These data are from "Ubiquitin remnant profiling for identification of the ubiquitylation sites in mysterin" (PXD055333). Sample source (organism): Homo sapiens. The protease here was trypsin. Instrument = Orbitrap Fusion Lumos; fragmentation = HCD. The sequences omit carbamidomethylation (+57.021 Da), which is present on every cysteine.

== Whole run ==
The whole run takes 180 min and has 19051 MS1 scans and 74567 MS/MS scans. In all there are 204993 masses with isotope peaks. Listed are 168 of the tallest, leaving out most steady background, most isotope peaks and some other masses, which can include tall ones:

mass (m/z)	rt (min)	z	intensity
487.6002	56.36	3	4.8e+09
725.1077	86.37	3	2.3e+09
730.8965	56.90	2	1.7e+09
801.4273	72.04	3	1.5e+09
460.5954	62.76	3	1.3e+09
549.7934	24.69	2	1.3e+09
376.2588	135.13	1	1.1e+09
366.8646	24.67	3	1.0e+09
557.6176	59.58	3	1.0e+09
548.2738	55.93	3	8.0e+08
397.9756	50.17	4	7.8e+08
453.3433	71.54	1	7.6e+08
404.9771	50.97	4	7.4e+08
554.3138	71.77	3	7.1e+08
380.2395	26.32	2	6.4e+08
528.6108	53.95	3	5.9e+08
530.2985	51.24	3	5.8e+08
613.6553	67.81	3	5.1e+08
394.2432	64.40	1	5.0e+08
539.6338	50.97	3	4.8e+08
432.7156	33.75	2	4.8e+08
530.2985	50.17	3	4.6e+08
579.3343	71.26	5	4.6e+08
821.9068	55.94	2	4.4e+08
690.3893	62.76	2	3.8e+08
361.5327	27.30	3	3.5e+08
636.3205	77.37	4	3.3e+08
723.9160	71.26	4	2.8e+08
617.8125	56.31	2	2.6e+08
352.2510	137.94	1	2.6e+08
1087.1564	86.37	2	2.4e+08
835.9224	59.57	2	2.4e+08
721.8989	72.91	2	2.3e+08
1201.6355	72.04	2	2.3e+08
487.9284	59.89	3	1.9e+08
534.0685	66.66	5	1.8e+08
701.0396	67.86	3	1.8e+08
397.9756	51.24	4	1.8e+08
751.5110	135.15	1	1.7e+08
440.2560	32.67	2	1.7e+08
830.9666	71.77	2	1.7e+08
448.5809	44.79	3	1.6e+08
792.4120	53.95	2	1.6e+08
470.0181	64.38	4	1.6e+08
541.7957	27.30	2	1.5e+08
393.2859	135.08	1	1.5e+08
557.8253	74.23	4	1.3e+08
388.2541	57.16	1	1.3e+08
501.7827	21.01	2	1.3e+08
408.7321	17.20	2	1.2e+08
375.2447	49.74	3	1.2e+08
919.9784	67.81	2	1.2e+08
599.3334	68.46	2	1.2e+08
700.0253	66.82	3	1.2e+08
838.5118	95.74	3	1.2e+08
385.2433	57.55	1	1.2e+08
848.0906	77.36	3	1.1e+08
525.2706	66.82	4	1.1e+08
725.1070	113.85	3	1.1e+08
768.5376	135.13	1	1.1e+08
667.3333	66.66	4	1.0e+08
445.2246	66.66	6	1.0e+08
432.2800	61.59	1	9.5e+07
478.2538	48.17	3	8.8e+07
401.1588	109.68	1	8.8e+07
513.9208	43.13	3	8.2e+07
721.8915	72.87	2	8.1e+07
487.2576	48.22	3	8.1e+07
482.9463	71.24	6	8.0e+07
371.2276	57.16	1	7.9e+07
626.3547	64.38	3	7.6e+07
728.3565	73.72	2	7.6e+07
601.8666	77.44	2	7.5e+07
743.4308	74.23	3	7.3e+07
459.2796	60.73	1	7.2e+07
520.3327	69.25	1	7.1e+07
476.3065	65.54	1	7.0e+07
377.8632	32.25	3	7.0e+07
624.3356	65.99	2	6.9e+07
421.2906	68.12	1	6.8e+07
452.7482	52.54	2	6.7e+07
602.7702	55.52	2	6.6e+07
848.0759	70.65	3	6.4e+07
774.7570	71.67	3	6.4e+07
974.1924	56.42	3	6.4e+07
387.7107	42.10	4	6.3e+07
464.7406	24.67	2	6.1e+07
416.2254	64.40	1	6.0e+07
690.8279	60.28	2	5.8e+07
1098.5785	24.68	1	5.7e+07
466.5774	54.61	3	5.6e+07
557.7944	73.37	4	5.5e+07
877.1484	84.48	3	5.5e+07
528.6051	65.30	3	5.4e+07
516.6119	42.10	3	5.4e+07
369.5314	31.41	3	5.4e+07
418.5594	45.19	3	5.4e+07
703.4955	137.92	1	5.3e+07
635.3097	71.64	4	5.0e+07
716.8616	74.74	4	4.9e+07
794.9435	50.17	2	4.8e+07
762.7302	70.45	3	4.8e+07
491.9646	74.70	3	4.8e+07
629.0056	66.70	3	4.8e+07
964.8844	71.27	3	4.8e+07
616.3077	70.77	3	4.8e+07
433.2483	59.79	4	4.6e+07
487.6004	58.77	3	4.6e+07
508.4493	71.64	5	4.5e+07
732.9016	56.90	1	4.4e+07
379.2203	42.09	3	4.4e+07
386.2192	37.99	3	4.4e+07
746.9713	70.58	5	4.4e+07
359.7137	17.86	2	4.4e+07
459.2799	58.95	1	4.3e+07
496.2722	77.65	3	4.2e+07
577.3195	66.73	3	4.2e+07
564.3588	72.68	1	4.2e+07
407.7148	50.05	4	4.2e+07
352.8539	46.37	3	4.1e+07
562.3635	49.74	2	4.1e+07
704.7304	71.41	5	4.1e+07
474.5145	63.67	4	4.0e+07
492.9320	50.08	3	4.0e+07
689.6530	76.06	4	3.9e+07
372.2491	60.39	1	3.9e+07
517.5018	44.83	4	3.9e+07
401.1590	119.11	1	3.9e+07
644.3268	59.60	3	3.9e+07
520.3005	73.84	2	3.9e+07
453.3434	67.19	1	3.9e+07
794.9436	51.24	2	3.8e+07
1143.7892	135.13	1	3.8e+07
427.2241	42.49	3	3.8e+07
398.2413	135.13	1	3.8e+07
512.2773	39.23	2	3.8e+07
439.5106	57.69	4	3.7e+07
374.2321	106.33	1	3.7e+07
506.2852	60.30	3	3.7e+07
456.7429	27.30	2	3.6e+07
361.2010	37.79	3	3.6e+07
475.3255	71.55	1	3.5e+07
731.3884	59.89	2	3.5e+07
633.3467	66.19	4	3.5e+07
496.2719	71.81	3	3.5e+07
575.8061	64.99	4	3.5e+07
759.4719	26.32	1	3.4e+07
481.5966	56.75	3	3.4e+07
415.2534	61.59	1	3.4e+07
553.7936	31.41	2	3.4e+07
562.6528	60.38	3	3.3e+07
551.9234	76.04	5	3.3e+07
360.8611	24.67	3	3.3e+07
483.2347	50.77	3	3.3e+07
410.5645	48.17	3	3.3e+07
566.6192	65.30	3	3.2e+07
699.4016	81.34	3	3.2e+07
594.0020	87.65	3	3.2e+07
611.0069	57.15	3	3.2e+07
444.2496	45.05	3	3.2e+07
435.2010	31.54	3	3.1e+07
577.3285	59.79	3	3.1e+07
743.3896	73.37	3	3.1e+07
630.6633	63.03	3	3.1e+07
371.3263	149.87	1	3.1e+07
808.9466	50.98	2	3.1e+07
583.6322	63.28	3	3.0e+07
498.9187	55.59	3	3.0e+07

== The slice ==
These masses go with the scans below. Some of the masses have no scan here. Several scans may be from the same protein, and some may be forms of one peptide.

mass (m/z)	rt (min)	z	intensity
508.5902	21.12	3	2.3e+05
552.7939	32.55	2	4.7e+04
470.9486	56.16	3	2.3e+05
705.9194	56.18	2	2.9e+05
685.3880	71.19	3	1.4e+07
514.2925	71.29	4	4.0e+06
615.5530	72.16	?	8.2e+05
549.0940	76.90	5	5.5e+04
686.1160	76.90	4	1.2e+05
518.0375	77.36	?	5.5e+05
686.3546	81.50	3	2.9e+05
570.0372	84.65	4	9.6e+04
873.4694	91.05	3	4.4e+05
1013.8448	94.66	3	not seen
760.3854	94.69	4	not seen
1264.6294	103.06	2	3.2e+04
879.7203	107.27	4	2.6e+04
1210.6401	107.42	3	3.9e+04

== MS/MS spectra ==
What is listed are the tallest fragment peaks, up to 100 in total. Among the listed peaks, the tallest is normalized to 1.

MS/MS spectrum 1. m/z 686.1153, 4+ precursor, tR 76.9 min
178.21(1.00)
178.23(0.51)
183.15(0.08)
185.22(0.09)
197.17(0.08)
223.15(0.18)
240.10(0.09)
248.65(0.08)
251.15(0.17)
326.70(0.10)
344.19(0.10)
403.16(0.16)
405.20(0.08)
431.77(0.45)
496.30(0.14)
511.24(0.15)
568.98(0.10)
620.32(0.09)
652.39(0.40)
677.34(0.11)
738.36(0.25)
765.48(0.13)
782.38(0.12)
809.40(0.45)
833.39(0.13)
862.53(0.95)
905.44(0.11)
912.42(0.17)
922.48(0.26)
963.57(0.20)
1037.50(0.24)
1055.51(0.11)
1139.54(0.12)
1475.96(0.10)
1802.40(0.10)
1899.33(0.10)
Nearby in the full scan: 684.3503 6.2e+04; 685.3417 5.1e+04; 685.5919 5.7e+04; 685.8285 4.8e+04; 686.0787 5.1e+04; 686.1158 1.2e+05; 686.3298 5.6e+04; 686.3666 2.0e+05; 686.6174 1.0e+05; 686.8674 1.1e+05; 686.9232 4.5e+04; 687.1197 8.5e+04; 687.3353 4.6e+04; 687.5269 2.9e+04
Peptide call: HLMELNALDK(gg)QEELTPLGVHLAR
Confidence: very high, 99%
Source protein: ATP-dependent DNA/RNA helicase DHX36 (DHX36, Q9H2U1)
Annotated peaks:
y8 862.53
b7 809.40
y8^2 431.77
y6 652.39
b8 922.48
b6 738.36
b9 1037.50
y9 963.57
a2 223.15
b2 251.15
b4 511.24
y4 496.30
b13^2 833.39
y7 765.48
y14^3 568.98
y6^2 326.70
b7^2 405.20
y4^2 248.65

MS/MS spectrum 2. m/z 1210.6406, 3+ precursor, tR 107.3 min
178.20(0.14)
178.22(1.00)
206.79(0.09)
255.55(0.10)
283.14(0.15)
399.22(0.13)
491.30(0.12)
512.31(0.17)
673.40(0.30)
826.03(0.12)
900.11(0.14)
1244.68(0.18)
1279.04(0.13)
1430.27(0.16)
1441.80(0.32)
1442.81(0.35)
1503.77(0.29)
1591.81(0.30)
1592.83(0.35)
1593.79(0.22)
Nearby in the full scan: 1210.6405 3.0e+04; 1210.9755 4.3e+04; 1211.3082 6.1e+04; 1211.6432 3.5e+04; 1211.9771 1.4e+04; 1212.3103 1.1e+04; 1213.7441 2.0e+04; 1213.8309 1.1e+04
Peptide call: DAVLLLFANKQDLPNAMAISEMTDK(gg)LGLQSLR
Confidence: low, 60%
Source protein: ADP-ribosylation factor 4 (ARF4, P18085), if the peptide is right
Annotated peaks:
b13 M+1 1442.81
b13 1441.80
y6 673.40
y13 1591.81
y10 1244.68
b5 512.31
internal PNA 283.14
b4 399.22

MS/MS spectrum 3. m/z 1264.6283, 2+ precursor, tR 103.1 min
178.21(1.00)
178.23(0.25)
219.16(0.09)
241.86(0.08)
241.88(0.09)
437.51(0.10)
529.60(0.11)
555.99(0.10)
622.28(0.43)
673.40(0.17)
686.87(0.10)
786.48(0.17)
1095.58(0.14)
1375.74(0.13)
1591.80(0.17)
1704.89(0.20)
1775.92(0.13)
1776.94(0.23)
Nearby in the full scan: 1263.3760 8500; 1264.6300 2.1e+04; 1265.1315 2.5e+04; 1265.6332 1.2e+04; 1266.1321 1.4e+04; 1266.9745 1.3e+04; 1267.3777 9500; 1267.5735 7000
Peptide call: (pyro)-QDLPNAMAISEMTDK(gg)LGLQSLR
Confidence: high, 90%
Source protein: ADP-ribosylation factor 4 (ARF4, P18085)
Annotated peaks:
b6 622.28
y14 1704.89
y6 673.40
y13 1591.80
y7 786.48
y11 1375.74
y15 1775.92

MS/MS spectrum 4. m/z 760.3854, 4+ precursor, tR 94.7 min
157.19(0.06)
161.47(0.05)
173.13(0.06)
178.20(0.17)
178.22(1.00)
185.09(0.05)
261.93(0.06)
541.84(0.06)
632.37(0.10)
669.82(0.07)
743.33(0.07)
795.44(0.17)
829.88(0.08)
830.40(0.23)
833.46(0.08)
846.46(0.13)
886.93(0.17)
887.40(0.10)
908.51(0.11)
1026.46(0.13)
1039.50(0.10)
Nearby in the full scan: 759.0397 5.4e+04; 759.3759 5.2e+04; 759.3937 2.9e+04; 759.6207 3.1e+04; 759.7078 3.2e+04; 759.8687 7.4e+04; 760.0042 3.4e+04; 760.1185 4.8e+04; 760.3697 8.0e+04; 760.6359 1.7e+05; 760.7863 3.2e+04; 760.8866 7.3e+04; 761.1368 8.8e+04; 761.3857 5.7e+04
Peptide call: MKFDIFEDYASPTTAAQTLLYTAAK(gg)K
Confidence: low, 55%
Source protein: Importin-8 (IPO8, O15397), if the peptide is right
Annotated peaks:
y6 795.44
b8 1026.46
y15^2 846.46
y7 908.51
y5 632.37

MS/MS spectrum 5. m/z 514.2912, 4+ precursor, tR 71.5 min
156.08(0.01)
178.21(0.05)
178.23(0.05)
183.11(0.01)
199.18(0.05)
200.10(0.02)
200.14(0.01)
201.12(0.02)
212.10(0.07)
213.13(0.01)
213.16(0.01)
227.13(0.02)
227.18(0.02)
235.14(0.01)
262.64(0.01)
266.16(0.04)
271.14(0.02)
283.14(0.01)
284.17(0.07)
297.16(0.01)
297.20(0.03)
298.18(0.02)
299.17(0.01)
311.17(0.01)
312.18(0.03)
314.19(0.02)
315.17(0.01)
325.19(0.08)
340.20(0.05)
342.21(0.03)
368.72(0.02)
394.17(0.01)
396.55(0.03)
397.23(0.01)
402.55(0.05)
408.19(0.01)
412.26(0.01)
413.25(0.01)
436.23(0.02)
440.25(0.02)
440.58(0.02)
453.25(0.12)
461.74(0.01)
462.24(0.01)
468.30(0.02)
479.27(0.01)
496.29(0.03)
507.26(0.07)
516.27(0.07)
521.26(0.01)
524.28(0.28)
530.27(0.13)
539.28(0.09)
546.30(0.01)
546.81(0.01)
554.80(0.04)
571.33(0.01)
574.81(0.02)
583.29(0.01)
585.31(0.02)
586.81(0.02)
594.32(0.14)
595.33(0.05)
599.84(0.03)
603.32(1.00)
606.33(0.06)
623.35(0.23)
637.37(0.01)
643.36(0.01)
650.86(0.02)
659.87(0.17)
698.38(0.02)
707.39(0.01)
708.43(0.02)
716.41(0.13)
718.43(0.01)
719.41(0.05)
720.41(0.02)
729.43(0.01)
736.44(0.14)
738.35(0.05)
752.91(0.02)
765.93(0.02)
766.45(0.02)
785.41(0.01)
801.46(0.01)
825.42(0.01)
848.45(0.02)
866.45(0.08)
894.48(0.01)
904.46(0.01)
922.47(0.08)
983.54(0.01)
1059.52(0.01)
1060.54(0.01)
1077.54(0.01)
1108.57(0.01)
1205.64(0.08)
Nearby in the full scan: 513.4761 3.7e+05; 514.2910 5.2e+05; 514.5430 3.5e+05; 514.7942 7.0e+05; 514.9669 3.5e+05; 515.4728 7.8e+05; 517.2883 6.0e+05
Peptide call: GRNHPDFPKRLLTAYIR
Confidence: low, 55%
Other possibilities: GRNHPDFPRKLLTAYIR, very low, 5%
Source protein: Putative upstream-binding factor 1-like protein 6 (UBTFL6, P0CB48), if the peptide is right
Annotated peaks (first sequence):
b10^2 603.32
y5 623.35
b11^2 659.87
b10-18^2 594.32
y6 736.44
b12^2 716.41
b10 1205.64
y5-17 606.33
y6-17 719.41
b10^3 402.55
y5^2 312.18
b11-18^2 650.86
internal LL 227.18
b11^3 M+1 440.58
b11^3 440.25
b3-17^2 156.08
y6-18 718.43

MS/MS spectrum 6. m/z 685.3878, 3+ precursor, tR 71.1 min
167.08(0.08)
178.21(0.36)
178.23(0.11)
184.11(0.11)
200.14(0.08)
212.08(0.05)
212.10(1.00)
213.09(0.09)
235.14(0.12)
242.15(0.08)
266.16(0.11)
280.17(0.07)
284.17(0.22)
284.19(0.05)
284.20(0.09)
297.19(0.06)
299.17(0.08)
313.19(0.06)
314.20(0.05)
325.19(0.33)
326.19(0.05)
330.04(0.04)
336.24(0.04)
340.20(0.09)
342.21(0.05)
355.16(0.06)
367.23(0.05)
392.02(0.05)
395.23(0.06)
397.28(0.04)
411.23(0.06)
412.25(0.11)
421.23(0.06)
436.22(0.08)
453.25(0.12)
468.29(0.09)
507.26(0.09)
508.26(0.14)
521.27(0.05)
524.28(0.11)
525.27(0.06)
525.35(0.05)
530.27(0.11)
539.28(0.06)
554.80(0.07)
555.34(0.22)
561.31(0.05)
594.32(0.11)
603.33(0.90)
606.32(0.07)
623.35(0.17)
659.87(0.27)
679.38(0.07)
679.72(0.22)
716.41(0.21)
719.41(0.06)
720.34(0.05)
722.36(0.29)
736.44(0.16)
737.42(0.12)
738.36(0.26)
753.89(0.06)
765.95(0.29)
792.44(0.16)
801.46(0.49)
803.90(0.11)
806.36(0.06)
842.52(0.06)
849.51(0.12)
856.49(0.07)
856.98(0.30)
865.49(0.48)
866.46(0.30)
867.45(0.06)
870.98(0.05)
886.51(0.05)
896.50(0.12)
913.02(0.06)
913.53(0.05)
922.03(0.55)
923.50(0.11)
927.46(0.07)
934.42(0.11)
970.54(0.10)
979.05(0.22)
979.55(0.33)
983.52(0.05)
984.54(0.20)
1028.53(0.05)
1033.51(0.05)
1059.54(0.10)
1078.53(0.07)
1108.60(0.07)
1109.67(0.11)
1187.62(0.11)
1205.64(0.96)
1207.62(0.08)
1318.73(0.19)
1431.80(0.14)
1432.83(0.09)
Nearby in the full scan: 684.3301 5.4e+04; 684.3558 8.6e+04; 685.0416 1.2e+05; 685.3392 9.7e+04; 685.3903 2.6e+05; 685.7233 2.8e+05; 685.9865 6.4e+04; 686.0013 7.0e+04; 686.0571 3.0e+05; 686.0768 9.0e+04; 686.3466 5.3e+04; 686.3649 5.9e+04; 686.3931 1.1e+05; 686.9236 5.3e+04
Peptide call: GRNHPDFPKRLLTAYIR
Confidence: low, 50%
Source protein: Putative upstream-binding factor 1-like protein 6 (UBTFL6, P0CB48), if the peptide is right
Annotated peaks:
b10 1205.64
b10^2 603.33
b11^2 659.87
precursor-17^3 679.72
b12^2 716.41
b11 1318.73
y5 623.35
y6 736.44
b12 1431.80
y7 849.51
b10-18^2 594.32
b10-18 1187.62
y5-17 606.32
precursor-18^3 679.38
y6-17 719.41
b9^2 525.27
b7-18 806.36

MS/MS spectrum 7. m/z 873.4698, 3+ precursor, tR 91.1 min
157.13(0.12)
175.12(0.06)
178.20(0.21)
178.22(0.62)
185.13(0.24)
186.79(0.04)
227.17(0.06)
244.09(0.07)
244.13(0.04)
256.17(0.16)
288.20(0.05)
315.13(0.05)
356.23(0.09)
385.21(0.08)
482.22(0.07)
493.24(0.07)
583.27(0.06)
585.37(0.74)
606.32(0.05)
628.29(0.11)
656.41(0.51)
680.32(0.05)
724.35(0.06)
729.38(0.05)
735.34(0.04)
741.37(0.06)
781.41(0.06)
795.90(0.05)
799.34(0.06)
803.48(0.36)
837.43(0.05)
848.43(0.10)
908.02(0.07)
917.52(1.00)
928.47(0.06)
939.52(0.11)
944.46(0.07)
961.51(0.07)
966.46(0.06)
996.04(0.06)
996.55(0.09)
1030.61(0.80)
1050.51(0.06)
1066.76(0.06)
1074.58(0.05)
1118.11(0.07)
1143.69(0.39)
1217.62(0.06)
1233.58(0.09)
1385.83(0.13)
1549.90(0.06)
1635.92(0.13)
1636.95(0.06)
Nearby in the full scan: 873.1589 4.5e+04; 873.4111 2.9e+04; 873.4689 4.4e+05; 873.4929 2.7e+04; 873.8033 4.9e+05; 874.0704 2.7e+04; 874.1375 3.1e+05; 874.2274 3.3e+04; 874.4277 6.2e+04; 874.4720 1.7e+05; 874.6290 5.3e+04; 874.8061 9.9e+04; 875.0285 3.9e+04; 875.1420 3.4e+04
Peptide call: IAAENELNQSYK(gg)IINFAPSLLR
Confidence: very high, 99%
Source protein: Importin-8 (IPO8, O15397)
Annotated peaks:
y8 917.52
y9 1030.61
y5 585.37
y6 656.41
y10 1143.69
y7 803.48
b2 185.13
b3 256.17
y13 1635.92
y11 1385.83
a2 157.13
b6 628.29
y15^2 939.52
b11 1233.58
internal K(gg)I 356.23
b4 385.21
internal SYK(gg) 493.24
b5-17 482.22
internal EN 244.09
internal II 227.17
y1 175.12
b7-17 724.35
internal AEN 315.13
y2 288.20

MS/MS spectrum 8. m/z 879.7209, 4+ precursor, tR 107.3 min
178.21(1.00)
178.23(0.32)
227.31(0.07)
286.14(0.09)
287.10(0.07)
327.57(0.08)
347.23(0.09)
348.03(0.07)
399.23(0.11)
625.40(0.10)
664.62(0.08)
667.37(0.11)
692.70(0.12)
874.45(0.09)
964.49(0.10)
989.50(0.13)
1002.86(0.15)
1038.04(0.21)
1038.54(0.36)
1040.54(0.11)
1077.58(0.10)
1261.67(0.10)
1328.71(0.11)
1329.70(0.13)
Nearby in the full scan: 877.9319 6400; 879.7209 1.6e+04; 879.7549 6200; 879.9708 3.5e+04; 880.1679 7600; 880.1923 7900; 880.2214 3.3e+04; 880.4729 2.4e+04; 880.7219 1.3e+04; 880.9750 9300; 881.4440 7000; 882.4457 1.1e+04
Peptide call: DAVLLLFANKQDLPNAMAISEMTDKLGLQSLR
Confidence: low, 60%
Source protein: ADP-ribosylation factor 4 (ARF4, P18085), if the peptide is right
Annotated peaks:
y19^2 M+1 1038.54
y19^2 1038.04
y18^2 989.50
b4 399.23
b12 1328.71
y11 1261.67
y29^3 1077.58
y26^3 964.49
b6 625.40
b3 286.14

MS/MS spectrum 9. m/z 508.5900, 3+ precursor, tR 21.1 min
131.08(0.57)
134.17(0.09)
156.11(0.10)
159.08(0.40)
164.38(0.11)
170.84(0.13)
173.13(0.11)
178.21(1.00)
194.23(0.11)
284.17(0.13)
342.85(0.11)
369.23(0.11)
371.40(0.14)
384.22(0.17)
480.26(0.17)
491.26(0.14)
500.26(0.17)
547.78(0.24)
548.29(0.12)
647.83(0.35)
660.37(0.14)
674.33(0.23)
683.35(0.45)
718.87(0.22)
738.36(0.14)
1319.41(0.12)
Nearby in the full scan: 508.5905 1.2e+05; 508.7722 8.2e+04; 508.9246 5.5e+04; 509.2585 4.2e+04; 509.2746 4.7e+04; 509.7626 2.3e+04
Peptide call: SAAENLKNNHPSK(gg)
Confidence: low, 50%
Other possibilities: SAAENLK(gg)NNHPSK, very low, 15%
Source protein: Probable inactive peptidyl-prolyl cis-trans isomerase-like 6 (PPIL6, Q8IXY8), if the peptide is right
Annotated peaks (first sequence):
y1^2 131.08
y11^2 683.35
b2 159.08
y10^2 647.83
y11-18^2 674.33
y12^2 718.87

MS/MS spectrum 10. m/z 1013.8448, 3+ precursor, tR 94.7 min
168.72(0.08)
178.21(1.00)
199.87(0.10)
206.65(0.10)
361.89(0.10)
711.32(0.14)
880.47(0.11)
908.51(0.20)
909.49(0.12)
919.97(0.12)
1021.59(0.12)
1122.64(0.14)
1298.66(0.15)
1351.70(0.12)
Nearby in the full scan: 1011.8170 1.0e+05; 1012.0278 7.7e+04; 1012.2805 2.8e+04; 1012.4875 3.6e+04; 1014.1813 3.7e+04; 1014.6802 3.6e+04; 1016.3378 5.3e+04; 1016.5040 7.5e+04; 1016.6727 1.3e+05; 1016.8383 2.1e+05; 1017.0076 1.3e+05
Peptide call: MKFDIFEDYASPTTAAQTLLYTAAK(gg)K picked at isotope +1
Confidence: low, 55%
Source protein: Importin-8 (IPO8, O15397), if the peptide is right
Annotated peaks:
y7 908.51
y9 1122.64
y8 1021.59

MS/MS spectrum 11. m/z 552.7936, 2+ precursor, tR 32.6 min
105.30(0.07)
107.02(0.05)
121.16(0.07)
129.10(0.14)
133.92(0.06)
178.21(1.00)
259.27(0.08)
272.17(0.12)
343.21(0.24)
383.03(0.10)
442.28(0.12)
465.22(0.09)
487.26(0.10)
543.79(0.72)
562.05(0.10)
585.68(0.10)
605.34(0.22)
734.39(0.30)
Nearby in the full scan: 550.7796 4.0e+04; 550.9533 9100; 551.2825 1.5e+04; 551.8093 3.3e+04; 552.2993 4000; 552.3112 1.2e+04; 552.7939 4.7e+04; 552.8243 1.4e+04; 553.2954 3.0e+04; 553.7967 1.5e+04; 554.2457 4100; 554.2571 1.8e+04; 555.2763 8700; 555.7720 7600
Peptide call: QK(gg)EYVAPR
Confidence: very high, 99%
Source protein: Importin-8 (IPO8, O15397)
Annotated peaks:
precursor-18^2 543.79
y6 734.39
y3 343.21
y5 605.34
y4 442.28
y2 272.17

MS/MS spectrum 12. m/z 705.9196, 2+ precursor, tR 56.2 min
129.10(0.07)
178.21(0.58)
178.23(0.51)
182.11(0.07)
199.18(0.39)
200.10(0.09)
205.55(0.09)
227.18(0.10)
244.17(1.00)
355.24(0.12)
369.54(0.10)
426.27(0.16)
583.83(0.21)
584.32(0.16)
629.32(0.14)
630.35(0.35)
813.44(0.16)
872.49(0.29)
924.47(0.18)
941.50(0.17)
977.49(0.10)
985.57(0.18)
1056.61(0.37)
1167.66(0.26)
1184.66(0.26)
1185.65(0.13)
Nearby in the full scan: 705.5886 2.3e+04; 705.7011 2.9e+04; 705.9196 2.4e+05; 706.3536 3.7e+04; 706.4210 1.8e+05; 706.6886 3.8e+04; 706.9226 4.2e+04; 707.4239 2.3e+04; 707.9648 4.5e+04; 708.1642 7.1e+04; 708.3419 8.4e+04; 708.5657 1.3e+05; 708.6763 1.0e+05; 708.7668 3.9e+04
Peptide call: IIQALK(gg)GTIDPK
Confidence: very high, 99%
Source protein: Importin-8 (IPO8, O15397)
Annotated peaks:
y2 244.17
a2 199.18
y9 1056.61
y6 630.35
y7 872.49
y10 1184.66
y10-18^2 583.83
y8 985.57
b4 426.27
y10-17^2 584.32
b3 355.24
b2 227.18
internal QA 200.10
y1-18 129.10

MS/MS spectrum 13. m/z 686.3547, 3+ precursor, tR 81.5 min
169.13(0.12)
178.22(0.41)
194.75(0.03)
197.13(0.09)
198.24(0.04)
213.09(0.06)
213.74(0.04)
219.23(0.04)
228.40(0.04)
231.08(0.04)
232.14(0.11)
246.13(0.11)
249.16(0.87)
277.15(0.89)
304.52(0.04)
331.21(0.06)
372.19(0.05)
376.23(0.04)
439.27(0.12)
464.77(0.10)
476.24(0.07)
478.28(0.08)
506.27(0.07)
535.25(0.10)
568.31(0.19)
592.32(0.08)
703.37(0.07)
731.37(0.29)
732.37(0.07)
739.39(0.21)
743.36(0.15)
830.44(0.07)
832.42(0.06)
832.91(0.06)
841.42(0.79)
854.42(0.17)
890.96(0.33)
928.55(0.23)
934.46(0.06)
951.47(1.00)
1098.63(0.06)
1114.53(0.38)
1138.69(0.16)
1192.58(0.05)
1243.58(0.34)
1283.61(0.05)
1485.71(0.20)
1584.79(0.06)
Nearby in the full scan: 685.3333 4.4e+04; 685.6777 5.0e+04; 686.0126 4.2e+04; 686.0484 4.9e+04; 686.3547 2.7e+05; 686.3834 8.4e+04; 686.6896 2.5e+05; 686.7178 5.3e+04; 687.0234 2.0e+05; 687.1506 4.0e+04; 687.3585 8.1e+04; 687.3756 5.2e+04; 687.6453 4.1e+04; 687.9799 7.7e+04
Peptide call: LYVPVK(gg)EYPDFNFVGR
Confidence: very high, 99%
Source protein: KH domain-containing RNA-binding protein QKI (QKI, Q96PU8)
Annotated peaks:
y8 951.47
b2 277.15
a2 249.16
y13^2 841.42
y9 1114.53
y10 1243.58
y14^2 890.96
internal PVK(gg)EY 731.37
y6 739.39
y11 1485.71
internal PVK(gg)E 568.31
y7 854.42
y11^2 743.36
internal PVK(gg) 439.27
internal VP-28 169.13
y2 232.14
internal K(gg)EY 535.25
internal VP 197.13
y4 478.28
y5 592.32
y8^2 476.24
y12 1584.79
y3 331.21
y13-18^2 832.42
internal PD 213.09
y13-17^2 832.91
internal K(gg)E 372.19
b3 376.23

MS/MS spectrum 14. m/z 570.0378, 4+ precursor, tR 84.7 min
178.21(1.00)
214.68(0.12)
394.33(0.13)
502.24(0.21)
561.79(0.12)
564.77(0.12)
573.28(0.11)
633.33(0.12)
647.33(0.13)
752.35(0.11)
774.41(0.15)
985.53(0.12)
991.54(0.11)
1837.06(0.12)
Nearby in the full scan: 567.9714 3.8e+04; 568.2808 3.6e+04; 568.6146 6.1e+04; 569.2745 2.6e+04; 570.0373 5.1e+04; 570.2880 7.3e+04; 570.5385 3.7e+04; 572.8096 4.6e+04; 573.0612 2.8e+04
Peptide call: K(gg)LMSSLPNFCGIFNHLER
Confidence: low, 60%
Source protein: KH domain-containing RNA-binding protein QKI (QKI, Q96PU8), if the peptide is right
Annotated peaks:
b6 774.41
y9-17^2 564.77
y8 985.53
y9^2 573.28
y12^2 752.35

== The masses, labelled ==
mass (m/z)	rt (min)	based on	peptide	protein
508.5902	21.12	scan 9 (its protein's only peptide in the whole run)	SAAENLKNNHPSK(gg) (uncertain)	PPIL6, if the peptide is right (rests on one peptide)
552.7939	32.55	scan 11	QK(gg)EYVAPR	IPO8
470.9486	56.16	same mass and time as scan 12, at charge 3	IIQALK(gg)GTIDPK	IPO8
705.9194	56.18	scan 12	IIQALK(gg)GTIDPK	IPO8
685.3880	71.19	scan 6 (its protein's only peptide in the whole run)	GRNHPDFPKRLLTAYIR (uncertain)	UBTFL6, if the peptide is right (rests on one peptide)
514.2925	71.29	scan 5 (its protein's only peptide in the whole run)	GRNHPDFPKRLLTAYIR (uncertain)	UBTFL6, if the peptide is right (rests on one peptide)
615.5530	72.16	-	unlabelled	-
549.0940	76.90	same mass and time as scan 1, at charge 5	HLMELNALDK(gg)QEELTPLGVHLAR	DHX36
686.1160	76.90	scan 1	HLMELNALDK(gg)QEELTPLGVHLAR	DHX36
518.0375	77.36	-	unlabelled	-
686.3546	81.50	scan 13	LYVPVK(gg)EYPDFNFVGR	QKI
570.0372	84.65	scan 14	K(gg)LMSSLPNFCGIFNHLER (uncertain)	QKI, if the peptide is right
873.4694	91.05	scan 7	IAAENELNQSYK(gg)IINFAPSLLR	IPO8
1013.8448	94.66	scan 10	MKFDIFEDYASPTTAAQTLLYTAAK(gg)K picked at isotope +1 (uncertain)	IPO8, if the peptide is right
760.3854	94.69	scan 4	MKFDIFEDYASPTTAAQTLLYTAAK(gg)K (uncertain)	IPO8, if the peptide is right
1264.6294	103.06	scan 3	(pyro)-QDLPNAMAISEMTDK(gg)LGLQSLR	ARF4
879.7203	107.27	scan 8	DAVLLLFANKQDLPNAMAISEMTDKLGLQSLR (uncertain)	ARF4, if the peptide is right
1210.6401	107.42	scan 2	DAVLLLFANKQDLPNAMAISEMTDK(gg)LGLQSLR (uncertain)	ARF4, if the peptide is right

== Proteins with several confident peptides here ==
- Scans 7, 11 and 12: 3 peptides of Importin-8 (IPO8, O15397). These scans cover residues 6-17, 20-41 and 314-321 of its 1037 residues. Scans 4 and 10 may belong here too.